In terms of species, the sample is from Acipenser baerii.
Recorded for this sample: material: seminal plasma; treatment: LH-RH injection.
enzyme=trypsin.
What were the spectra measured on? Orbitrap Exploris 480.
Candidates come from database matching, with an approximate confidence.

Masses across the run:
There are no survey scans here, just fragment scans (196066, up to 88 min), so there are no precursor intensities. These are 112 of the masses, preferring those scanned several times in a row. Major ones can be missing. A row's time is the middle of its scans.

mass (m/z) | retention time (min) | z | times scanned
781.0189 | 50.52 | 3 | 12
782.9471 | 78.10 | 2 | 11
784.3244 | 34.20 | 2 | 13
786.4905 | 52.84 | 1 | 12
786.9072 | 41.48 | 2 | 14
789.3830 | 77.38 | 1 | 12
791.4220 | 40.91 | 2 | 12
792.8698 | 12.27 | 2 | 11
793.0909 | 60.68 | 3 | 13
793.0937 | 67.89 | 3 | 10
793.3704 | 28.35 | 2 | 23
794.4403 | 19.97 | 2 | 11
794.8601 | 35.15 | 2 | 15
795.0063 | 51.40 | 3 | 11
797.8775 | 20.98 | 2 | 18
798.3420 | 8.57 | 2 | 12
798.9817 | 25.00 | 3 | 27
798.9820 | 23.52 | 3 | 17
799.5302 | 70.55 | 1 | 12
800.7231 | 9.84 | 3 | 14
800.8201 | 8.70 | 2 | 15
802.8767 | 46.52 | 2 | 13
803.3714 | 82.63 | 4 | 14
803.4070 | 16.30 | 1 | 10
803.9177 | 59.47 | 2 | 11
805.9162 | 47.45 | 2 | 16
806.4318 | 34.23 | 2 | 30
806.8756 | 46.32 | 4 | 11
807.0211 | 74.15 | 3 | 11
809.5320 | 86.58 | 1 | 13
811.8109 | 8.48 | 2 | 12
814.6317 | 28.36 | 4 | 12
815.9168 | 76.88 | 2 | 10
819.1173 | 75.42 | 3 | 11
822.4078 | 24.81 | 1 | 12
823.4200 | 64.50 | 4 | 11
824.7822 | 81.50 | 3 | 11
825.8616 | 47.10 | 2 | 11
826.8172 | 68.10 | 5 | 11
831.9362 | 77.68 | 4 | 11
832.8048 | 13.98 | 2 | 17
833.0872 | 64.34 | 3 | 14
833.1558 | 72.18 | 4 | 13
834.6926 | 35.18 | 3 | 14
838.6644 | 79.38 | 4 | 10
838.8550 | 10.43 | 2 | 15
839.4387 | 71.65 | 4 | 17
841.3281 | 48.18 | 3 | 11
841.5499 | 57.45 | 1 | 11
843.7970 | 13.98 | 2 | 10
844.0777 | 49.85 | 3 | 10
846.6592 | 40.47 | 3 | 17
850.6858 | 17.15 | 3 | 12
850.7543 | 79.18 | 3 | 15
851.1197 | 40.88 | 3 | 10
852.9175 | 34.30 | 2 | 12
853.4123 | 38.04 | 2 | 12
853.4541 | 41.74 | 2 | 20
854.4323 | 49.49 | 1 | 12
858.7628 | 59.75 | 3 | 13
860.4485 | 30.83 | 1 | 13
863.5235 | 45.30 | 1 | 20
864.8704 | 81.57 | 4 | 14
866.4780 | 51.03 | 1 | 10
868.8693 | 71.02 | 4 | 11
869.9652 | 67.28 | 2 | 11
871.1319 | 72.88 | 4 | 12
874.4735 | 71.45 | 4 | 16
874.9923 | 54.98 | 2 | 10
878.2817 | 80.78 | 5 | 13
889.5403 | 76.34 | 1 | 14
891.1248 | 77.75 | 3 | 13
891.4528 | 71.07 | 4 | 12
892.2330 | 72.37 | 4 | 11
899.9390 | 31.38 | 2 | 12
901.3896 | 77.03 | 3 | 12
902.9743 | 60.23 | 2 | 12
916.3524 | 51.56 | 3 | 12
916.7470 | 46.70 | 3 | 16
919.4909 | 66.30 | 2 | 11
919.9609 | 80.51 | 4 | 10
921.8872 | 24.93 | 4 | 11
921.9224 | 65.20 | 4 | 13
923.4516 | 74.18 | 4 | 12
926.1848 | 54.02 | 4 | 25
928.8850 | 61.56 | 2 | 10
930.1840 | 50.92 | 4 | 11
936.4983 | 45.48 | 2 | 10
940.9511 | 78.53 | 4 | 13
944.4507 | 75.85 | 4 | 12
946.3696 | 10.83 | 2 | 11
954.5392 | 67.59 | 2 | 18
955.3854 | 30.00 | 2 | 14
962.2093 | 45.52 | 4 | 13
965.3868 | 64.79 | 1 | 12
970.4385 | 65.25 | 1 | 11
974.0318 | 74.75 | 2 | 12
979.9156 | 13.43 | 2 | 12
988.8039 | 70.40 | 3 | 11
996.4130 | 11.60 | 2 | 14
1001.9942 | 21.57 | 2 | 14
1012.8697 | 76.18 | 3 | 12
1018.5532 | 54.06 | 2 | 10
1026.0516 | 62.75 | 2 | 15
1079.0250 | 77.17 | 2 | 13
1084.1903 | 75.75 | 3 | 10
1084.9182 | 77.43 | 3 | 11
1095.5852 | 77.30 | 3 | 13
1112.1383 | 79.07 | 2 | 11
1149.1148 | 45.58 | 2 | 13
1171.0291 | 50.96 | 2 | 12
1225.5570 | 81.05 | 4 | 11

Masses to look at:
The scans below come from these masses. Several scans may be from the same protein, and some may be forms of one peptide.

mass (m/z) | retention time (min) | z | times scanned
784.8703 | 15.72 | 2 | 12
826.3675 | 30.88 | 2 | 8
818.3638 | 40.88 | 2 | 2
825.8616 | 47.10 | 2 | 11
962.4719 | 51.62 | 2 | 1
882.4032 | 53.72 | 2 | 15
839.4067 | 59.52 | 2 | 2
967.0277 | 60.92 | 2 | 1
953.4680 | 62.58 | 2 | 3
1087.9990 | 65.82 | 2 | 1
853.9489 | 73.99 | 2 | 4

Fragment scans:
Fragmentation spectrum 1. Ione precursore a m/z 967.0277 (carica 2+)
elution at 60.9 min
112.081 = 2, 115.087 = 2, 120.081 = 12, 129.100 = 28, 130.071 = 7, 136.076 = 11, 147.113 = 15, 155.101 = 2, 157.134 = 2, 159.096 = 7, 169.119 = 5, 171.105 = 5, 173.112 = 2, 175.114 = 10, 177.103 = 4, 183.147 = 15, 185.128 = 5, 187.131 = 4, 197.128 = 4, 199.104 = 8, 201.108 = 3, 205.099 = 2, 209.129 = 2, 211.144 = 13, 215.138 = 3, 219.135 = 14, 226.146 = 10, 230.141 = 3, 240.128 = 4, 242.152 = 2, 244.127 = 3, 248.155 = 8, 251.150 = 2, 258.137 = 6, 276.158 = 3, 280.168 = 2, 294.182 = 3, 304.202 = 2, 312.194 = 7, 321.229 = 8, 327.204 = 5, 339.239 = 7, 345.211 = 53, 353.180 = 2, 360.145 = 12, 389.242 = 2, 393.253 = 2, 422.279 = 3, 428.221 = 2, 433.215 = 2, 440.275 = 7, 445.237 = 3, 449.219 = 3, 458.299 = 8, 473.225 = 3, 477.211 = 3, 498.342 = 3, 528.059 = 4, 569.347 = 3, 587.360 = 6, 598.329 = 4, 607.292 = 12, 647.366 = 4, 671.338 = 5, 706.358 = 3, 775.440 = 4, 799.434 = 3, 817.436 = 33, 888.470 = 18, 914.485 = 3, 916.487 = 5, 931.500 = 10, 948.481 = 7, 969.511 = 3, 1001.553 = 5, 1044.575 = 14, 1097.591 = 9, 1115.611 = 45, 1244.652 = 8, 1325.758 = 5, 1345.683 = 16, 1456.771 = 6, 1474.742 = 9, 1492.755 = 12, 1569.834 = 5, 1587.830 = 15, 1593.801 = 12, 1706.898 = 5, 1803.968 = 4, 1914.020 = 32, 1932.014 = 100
Possible peptides:
1. KPLTFTENIAPIC[Methylthio]LPTK selected as M+1 [99%]
Protein: Prothrombin (EOD39_5555, A0A444UDM5, Acipenser ruthenus)
Fragment matches:
120.08 immonium F
147.11 y1
157.13 internal IA-CO
185.13 internal IA
197.13 internal LT-H2O
209.13 b2-NH3
211.14 internal PL
215.14 internal LT
294.18 internal PLT-H2O
312.19 internal PLT
321.23 b3-H2O
327.20 y3-H2O
339.24 b3
345.21 y3
360.15 internal PIC[Methylthio]
422.28 b4-H2O
458.30 y4
473.23 internal PIC[Methylthio]L
569.35 b5-H2O
587.36 b5
598.33 b11-NH3 2+
607.29 y5
799.43 b7-H2O
817.44 b7
888.47 y8
931.50 b8
1001.55 y9
1044.58 b9
1097.59 b10-H2O
1115.61 b10
1244.65 y11
1325.76 b12
1345.68 y12
1474.74 b13
1492.76 y13
1569.83 b14-H2O
1587.83 b14
1593.80 y14
1706.90 y15
1803.97 y16

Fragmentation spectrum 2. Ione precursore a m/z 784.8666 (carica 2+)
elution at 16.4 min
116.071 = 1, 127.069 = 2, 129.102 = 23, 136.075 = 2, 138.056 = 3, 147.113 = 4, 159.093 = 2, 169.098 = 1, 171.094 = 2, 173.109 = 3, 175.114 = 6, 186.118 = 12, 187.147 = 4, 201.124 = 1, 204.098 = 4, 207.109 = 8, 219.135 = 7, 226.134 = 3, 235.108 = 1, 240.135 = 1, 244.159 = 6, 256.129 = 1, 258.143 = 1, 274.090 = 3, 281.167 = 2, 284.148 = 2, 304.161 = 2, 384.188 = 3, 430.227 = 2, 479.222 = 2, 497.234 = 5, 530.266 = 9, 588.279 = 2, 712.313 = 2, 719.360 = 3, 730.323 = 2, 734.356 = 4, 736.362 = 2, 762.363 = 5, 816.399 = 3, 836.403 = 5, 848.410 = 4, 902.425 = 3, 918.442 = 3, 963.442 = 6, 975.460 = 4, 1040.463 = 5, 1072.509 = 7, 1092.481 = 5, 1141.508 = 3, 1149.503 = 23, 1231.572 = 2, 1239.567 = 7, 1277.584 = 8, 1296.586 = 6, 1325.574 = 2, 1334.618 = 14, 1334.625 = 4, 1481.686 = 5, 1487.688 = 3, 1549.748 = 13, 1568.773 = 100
Possible peptides:
1. SFGKGEDEC[Methylthio]GIRPK [99%]
Protein: Prothrombin (EOD39_5555, A0A444UDM5, Acipenser ruthenus)
Fragment matches:
129.10 y1-H2O
147.11 y1
207.11 a2
235.11 b2
588.28 b6-H2O
719.36 y6
848.41 y7
963.44 y8
1092.48 y9
1149.50 y10
1277.58 y11
1325.57 b12
1334.62 y12
1481.69 y13

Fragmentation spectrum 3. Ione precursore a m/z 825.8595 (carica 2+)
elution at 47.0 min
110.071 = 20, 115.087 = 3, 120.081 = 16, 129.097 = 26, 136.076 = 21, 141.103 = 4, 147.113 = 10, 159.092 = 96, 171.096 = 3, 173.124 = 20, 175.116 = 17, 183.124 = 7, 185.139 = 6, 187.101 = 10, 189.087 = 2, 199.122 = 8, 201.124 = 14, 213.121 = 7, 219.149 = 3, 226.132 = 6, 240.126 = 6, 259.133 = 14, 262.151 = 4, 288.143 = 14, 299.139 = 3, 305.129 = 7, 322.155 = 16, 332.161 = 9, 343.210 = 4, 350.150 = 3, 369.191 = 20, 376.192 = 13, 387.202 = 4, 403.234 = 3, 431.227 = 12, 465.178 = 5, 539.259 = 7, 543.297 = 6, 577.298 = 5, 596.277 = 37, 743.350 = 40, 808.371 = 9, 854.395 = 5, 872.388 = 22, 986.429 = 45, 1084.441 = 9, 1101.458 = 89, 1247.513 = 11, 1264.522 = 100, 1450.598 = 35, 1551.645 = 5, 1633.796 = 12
Possible peptides:
1. VTWYDNEFGYSNR [99%]
Protein: Glyceraldehyde-3-phosphate dehydrogenase (EOD39_11521, A0A444UNJ5, Acipenser ruthenus)
Fragment matches:
120.08 immonium F
136.08 immonium Y
159.09 immonium W
175.12 y1
201.12 b2
322.16 internal WY-CO
350.15 internal WY
369.19 b3-H2O
376.19 y3
387.20 b3
465.18 internal WYD
539.26 y4
596.28 y5
743.35 y6
872.39 y7
986.43 y8
1101.46 y9
1264.52 y10
1450.60 y11
1551.65 y12

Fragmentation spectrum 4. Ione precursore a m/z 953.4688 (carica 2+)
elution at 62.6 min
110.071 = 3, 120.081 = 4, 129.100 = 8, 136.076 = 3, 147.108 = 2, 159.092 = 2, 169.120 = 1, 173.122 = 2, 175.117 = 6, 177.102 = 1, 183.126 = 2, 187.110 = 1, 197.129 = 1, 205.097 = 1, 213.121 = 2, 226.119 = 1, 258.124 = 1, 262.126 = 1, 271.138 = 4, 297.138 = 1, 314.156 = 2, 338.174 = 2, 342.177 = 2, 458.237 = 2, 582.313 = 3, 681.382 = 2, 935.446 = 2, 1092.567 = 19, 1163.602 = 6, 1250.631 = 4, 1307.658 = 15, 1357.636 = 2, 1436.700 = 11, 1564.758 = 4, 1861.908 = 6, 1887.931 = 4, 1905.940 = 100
Possible peptides:
1. GVNAQEGSAPWQVMLYR [99%]
Protein: Prothrombin (EOD39_5555, A0A444UDM5, Acipenser ruthenus)
Fragment matches:
129.10 a2
136.08 immonium Y
159.09 immonium W
175.12 y1
271.14 b3
342.18 b4
582.31 y4
681.38 y5
1092.57 y8
1163.60 y9
1250.63 y10
1307.66 y11
1436.70 y12
1564.76 y13
1905.94 precursor

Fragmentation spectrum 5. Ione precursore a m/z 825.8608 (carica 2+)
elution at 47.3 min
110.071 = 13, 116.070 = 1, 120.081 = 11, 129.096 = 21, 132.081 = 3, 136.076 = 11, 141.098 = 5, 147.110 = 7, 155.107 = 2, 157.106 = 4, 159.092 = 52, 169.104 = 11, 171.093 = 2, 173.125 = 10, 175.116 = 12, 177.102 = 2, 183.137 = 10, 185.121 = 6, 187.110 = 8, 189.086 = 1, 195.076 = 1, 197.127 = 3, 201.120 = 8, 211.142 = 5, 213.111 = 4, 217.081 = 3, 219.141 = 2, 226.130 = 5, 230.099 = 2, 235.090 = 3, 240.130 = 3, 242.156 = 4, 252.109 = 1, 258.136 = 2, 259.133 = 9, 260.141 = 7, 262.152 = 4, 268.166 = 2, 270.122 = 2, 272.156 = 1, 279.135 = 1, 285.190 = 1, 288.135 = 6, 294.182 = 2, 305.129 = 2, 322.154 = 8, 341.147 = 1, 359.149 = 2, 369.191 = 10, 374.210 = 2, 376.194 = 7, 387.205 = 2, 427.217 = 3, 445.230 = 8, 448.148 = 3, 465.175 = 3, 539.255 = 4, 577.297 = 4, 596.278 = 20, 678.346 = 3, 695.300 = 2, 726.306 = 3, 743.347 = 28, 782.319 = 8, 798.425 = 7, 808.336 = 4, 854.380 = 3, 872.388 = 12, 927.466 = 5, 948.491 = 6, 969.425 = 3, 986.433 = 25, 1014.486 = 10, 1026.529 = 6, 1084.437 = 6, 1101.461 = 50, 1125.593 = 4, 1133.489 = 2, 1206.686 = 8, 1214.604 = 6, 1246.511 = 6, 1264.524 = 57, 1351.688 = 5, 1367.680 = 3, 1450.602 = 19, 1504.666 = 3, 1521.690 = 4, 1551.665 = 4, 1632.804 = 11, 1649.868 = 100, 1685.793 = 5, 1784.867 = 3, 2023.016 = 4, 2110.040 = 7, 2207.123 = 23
Same precursor as scan 3 and at about the same time. Recurring here: that scan's y4, y5, y6, y7, y8, y9, y10 and y11.
Possible peptides:
1. VTWYDNEFGYSNR [99%]
Protein: Glyceraldehyde-3-phosphate dehydrogenase (EOD39_11521, A0A444UNJ5, Acipenser ruthenus)
Fragment matches:
120.08 immonium F
136.08 immonium Y
159.09 immonium W
175.12 y1
260.14 internal TW-CO
270.12 internal TW-H2O
288.14 internal TW
369.19 b3-H2O
376.19 y3
387.21 b3
465.18 internal WYD
539.26 y4
596.28 y5
743.35 y6
854.38 y7-H2O
872.39 y7
986.43 y8
1084.44 y9-NH3
1101.46 y9
1246.51 y10-H2O
1264.52 y10
1450.60 y11

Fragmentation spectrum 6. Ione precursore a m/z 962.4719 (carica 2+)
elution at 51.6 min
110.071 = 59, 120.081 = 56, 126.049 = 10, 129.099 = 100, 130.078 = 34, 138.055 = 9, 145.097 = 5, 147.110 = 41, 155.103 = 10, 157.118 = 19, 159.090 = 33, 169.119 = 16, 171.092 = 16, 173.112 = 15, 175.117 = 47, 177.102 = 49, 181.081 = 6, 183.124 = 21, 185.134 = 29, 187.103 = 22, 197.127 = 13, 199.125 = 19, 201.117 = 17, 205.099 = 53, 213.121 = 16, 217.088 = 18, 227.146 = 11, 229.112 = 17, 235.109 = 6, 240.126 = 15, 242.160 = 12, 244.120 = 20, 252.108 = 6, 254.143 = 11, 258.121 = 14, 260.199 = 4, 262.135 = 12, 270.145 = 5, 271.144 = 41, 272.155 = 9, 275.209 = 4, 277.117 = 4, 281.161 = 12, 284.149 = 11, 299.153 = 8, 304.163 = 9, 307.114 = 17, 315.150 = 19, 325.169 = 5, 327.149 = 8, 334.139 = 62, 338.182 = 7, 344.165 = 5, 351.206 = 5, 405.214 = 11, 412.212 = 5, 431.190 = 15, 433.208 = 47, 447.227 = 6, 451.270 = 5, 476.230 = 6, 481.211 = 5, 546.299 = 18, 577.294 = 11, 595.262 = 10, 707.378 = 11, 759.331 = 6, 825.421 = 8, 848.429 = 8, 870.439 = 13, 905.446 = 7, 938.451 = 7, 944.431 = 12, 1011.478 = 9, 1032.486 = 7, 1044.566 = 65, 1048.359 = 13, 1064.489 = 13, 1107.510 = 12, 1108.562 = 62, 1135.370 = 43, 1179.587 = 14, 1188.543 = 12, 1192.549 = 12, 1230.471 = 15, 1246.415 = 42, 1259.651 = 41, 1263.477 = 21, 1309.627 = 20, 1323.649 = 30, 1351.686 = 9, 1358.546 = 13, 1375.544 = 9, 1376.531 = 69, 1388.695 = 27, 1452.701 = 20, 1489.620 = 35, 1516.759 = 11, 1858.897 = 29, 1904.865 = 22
Possible peptides:
1. GVNAQEGSAPWQVM[Oxidation]LYR selected as M+2 [85%]
Protein: Prothrombin (EOD39_5555, A0A444UDM5, Acipenser ruthenus)
Fragment matches:
159.09 immonium W
175.12 y1
271.14 b3
338.18 y2
451.27 y3
825.42 y6
1044.57 y8-CH4SO
1108.56 y8
1179.59 y9
1259.65 y11-CH4SO
1323.65 y11
1388.70 y12-CH4SO
1452.70 y12
1516.76 y13-CH4SO

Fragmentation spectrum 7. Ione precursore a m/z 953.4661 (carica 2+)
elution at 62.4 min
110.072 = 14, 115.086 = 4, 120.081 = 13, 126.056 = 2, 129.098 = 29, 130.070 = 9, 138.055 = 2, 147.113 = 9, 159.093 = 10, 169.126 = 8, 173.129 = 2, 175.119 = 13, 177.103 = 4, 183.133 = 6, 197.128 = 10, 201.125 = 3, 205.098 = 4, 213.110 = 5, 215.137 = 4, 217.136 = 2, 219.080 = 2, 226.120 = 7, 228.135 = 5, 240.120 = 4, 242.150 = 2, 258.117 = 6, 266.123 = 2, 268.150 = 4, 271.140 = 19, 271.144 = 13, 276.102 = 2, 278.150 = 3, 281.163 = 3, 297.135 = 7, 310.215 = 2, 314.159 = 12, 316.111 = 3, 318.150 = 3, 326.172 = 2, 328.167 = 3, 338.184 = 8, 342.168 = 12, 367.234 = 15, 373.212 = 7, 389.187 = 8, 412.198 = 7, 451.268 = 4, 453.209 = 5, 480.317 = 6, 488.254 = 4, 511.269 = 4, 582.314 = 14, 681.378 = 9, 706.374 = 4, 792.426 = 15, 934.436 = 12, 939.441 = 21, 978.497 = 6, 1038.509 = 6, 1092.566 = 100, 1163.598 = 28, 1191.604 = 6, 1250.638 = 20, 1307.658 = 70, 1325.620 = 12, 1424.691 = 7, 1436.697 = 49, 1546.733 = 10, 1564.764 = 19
The same precursor as scan 4 and at about the same time. The peaks in common include scan 4's y4, y5, y8, y9, y10, y11, y12 and y13.
Possible peptides:
1. GVNAQEGSAPWQVMLYR [99%]
Protein: Prothrombin (EOD39_5555, A0A444UDM5, Acipenser ruthenus)
Fragment matches:
159.09 immonium W
175.12 y1
228.14 internal QV
271.14 b3
338.18 y2
412.20 internal PWQ
451.27 y3
453.21 b5-NH3
511.27 internal PWQV
582.31 y4
681.38 y5
978.50 y7-NH3
1092.57 y8
1163.60 y9
1250.64 y10
1307.66 y11
1436.70 y12
1546.73 y13-H2O
1564.76 y13

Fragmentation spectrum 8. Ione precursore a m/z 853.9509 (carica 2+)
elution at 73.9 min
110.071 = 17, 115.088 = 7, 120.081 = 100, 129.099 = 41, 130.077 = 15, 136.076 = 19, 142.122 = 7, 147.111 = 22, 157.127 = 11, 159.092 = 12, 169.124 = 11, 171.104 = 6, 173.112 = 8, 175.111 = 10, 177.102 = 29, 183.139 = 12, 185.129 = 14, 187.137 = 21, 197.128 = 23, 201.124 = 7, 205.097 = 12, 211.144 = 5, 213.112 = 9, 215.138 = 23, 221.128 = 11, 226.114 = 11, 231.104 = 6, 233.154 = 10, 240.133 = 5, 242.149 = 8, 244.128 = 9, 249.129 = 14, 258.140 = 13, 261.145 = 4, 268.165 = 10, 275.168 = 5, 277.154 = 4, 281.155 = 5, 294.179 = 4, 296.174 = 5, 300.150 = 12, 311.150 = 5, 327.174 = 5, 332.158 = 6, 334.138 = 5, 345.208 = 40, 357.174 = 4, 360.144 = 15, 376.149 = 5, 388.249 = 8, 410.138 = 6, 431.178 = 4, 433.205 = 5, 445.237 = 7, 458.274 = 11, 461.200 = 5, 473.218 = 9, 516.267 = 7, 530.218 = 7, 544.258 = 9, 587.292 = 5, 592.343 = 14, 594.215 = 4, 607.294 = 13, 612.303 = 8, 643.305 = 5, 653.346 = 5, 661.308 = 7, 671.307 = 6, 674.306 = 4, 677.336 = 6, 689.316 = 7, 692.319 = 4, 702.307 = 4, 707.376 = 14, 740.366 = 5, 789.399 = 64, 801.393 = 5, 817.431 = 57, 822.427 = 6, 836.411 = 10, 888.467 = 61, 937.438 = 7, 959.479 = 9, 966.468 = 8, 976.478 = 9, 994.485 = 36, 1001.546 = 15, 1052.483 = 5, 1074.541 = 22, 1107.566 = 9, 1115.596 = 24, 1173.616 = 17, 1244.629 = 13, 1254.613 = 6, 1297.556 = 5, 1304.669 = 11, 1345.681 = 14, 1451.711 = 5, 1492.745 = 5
Possible peptides:
1. LTFTENIAPIC[Methylthio]LPTK [99%]
Protein: Prothrombin (EOD39_5555, A0A444UDM5, Acipenser ruthenus)
Fragment matches:
120.08 immonium F
147.11 y1
197.13 b2-H2O
215.14 b2
345.21 y3
357.17 internal ENI
431.18 internal APIC[Methylthio]
445.24 b4-H2O
607.29 y5
689.32 b6-NH3
817.43 y7
888.47 y8
1001.55 y9
1115.60 y10
1244.63 y11
1345.68 y12
1492.75 y13

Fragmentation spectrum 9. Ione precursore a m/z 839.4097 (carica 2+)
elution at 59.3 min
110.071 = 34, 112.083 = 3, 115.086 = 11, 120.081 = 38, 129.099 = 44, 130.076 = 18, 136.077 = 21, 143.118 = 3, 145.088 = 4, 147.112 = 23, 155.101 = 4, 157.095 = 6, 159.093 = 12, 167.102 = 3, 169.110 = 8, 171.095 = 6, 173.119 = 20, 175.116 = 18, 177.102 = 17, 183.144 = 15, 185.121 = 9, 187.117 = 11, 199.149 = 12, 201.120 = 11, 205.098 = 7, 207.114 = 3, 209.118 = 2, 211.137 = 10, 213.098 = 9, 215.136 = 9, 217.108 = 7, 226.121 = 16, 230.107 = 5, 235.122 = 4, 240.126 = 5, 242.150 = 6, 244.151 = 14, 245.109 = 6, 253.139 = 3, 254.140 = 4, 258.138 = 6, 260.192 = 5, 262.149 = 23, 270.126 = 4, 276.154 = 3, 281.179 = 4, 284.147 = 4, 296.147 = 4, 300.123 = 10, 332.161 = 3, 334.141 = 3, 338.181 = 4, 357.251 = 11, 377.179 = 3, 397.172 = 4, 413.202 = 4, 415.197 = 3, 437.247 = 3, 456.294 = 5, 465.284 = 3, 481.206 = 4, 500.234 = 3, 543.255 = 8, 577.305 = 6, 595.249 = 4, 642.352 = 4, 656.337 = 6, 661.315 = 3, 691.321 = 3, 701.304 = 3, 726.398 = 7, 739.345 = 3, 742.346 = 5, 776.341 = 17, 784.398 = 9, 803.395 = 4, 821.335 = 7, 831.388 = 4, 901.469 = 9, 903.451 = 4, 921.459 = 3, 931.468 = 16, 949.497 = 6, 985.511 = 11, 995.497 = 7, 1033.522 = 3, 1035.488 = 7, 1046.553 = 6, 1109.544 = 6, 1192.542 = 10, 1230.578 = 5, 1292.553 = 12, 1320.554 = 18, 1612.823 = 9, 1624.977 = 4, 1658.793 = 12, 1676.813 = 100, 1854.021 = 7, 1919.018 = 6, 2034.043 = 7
Possible peptides:
1. REEC[Methylthio]IVPIC[Methylthio]GQPLK selected as M+1 [45%]
Protein: Prothrombin (EOD39_5555, A0A444UDM5, Acipenser ruthenus), if the peptide is right
Fragment matches:
147.11 y1
260.19 y2
357.25 y3
415.20 b3
691.32 y6
776.34 b6
901.47 y8
1292.55 a11
1320.55 b11

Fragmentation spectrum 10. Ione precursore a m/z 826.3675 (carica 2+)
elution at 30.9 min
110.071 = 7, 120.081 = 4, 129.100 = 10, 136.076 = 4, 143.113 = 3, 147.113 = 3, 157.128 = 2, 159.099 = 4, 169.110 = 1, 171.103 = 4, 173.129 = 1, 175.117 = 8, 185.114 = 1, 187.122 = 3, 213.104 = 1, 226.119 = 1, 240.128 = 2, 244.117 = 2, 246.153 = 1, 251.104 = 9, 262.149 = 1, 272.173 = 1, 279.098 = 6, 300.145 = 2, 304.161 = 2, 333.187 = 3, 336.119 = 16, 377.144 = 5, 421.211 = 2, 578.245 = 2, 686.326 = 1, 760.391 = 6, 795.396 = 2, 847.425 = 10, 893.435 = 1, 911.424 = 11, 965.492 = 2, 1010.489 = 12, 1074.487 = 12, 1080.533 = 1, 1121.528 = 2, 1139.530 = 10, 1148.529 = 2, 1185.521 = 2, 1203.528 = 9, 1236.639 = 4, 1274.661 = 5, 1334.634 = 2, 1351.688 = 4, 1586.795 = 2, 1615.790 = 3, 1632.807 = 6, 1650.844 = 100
Possible peptides:
1. DYGLEYSGTM[Oxidation]SVSAR [99%]
Protein: Prothrombin (EOD39_5555, A0A444UDM5, Acipenser ruthenus)
Fragment matches:
136.08 immonium Y
175.12 y1
246.15 y2
251.10 a2
279.10 b2
333.19 y3
336.12 b3
578.25 b5
760.39 y8-CH4SO
847.43 y9-CH4SO
911.42 y9
1010.49 y10-CH4SO
1074.49 y10
1139.53 y11-CH4SO
1185.52 y11-H2O
1203.53 y11

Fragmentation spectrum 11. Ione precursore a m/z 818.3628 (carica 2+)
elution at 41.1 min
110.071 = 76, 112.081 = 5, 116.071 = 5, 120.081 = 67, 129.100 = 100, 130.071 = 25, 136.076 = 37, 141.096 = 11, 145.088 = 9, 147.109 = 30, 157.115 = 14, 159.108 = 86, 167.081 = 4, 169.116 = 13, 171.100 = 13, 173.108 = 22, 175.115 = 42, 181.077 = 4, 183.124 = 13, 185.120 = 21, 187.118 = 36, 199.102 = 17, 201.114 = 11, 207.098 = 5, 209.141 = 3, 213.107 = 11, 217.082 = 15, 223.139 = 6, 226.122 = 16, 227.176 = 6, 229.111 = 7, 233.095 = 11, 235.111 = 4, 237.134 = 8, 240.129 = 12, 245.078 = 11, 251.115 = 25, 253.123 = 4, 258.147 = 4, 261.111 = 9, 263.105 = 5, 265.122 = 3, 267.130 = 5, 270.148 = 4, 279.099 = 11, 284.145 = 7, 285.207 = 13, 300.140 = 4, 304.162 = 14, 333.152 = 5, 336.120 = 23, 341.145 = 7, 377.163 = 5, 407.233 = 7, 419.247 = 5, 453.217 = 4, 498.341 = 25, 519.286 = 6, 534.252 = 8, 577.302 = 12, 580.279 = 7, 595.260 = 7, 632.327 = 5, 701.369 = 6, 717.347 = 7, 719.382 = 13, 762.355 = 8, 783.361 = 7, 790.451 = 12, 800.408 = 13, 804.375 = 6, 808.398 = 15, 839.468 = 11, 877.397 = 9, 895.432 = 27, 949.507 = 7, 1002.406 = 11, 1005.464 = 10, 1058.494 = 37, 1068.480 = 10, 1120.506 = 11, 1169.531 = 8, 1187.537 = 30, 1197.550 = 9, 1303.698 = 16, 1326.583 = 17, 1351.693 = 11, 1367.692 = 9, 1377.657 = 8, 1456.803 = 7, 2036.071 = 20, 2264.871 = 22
Against scan 10, this peptide measures about 16.01 Da lighter. Recurring here: that scan's b2 and b3. Shifted by that mass: scan 10's y9 to 895.43, y10 to 1058.49, y11 to 1187.54.
Possible peptides:
1. DYGLEYSGTMSVSAR [90%]
Protein: Prothrombin (EOD39_5555, A0A444UDM5, Acipenser ruthenus)
Fragment matches:
136.08 immonium Y
279.10 b2
336.12 b3
519.29 y5
808.40 y8
895.43 y9
1058.49 y10
1169.53 y11-H2O
1187.54 y11

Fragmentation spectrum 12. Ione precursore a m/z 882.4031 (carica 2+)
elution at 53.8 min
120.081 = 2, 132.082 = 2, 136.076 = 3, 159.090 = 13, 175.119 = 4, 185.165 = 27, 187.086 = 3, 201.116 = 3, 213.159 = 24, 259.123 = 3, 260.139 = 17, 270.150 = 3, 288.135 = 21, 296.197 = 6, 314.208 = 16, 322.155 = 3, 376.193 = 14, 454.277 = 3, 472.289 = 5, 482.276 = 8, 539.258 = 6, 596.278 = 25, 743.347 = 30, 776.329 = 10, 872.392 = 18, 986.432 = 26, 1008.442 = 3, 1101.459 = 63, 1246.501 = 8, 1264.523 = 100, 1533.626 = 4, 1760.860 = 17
Compared with scan 5, this peptide measures about 113.08 Da heavier. The peaks in common include that scan's y3, y4, y5, y6, y7, y8, y9 and y10.
Possible peptides:
1. LVTWYDNEFGYSNR [99%]
Protein: Glyceraldehyde-3-phosphate dehydrogenase (EOD39_11521, A0A444UNJ5, Acipenser ruthenus)
Fragment matches:
120.08 immonium F
136.08 immonium Y
159.09 immonium W
175.12 y1
185.17 a2
213.16 b2
260.14 internal TW-CO
288.14 internal TW
296.20 b3-H2O
314.21 b3
376.19 y3
482.28 b4-H2O
539.26 y4
596.28 y5
743.35 y6
776.33 y12 2+
872.39 y7
986.43 y8
1101.46 y9
1246.50 y10-H2O
1264.52 y10
1533.63 y12-H2O

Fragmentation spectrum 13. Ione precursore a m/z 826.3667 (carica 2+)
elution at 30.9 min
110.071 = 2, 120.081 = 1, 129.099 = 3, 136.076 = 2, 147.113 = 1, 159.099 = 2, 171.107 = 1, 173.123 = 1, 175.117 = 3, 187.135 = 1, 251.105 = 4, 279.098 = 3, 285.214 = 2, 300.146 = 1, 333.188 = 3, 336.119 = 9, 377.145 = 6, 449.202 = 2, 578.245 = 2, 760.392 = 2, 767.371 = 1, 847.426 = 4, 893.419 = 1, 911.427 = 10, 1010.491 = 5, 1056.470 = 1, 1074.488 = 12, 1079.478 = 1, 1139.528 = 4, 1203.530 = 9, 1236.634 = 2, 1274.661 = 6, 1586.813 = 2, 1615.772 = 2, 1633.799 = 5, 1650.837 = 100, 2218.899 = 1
The same precursor as scan 10 and at about the same time. Recurring here: scan 10's b2, b3, b5, y1, y3, y9, y10 and y11.
Possible peptides:
1. DYGLEYSGTM[Oxidation]SVSAR [99%]
Protein: Prothrombin (EOD39_5555, A0A444UDM5, Acipenser ruthenus)
Fragment matches:
136.08 immonium Y
175.12 y1
251.11 a2
279.10 b2
333.19 y3
336.12 b3
449.20 b4
578.25 b5
760.39 y8-CH4SO
767.37 y7
847.43 y9-CH4SO
893.42 y9-H2O
911.43 y9
1010.49 y10-CH4SO
1056.47 y10-H2O
1074.49 y10
1139.53 y11-CH4SO
1203.53 y11

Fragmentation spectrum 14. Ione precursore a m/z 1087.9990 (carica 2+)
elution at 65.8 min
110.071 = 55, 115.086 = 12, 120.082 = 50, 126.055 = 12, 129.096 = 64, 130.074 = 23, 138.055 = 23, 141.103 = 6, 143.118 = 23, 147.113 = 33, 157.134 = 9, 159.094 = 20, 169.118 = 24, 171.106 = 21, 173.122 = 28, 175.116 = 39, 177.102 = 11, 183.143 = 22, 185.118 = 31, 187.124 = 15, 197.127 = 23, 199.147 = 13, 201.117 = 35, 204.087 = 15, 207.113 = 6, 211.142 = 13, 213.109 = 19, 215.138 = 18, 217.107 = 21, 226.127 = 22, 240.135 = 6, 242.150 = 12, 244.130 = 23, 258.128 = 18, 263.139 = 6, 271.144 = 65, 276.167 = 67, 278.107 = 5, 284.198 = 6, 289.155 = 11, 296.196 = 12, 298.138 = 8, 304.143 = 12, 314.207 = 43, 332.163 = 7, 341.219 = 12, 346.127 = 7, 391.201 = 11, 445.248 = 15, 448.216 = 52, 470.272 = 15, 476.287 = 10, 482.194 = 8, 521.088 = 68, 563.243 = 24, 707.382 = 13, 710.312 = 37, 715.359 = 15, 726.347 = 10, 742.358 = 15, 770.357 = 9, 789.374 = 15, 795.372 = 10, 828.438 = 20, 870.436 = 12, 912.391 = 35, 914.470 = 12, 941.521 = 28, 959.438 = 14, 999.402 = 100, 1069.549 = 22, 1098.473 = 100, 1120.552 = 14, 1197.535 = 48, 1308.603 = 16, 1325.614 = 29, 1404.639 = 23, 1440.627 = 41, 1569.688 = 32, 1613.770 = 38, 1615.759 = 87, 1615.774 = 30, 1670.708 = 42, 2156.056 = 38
Possible peptides:
1. GILGYTEDQVVSSDFN[Deamidated]GDTR selected as M+1 [90%]
Protein: Glyceraldehyde-3-phosphate dehydrogenase (EOD39_11521, A0A444UNJ5, Acipenser ruthenus)
Fragment matches:
120.08 immonium F
143.12 a2
175.12 y1
276.17 y2
284.20 b3
341.22 b4
346.13 internal TED
391.20 y3
448.22 y4
563.24 y5
710.31 y6
959.44 b9-H2O
999.40 y9
1098.47 y10
1197.54 y11
1325.61 y12
1440.63 y13
1569.69 y14
1670.71 y15

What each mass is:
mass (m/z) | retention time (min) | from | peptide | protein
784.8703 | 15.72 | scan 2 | SFGKGEDEC[Methylthio]GIRPK | Prothrombin (A0A444UDM5)
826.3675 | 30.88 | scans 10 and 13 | DYGLEYSGTM[Oxidation]SVSAR | Prothrombin (A0A444UDM5)
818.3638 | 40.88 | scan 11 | DYGLEYSGTMSVSAR | Prothrombin (A0A444UDM5)
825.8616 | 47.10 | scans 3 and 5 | VTWYDNEFGYSNR | Glyceraldehyde-3-phosphate dehydrogenase (A0A444UNJ5)
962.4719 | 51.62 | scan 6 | GVNAQEGSAPWQVM[Oxidation]LYR selected as M+2 | Prothrombin (A0A444UDM5)
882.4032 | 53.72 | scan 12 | LVTWYDNEFGYSNR | Glyceraldehyde-3-phosphate dehydrogenase (A0A444UNJ5)
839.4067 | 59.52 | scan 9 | REEC[Methylthio]IVPIC[Methylthio]GQPLK selected as M+1 (only a guess) | Prothrombin (A0A444UDM5), if the peptide is right
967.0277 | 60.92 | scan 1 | KPLTFTENIAPIC[Methylthio]LPTK selected as M+1 | Prothrombin (A0A444UDM5)
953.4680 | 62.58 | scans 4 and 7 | GVNAQEGSAPWQVMLYR | Prothrombin (A0A444UDM5)
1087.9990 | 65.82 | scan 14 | GILGYTEDQVVSSDFN[Deamidated]GDTR selected as M+1 | Glyceraldehyde-3-phosphate dehydrogenase (A0A444UNJ5)
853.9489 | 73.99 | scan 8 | LTFTENIAPIC[Methylthio]LPTK | Prothrombin (A0A444UDM5)

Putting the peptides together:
- Scans 1, 2, 4, 6, 7, 8, 10, 11 and 13: 5 peptides of Prothrombin (EOD39_5555, A0A444UDM5, Acipenser ruthenus). These scans cover residues 111-125, 217-230, 256-272 and 359-375 of its 450 residues. Scan 9 may belong here too.
- Scans 3, 5, 12 and 14: 3 peptides of Glyceraldehyde-3-phosphate dehydrogenase (EOD39_11521, A0A444UNJ5, Acipenser ruthenus). These scans cover residues 270-289 and 308-321 of its 333 residues.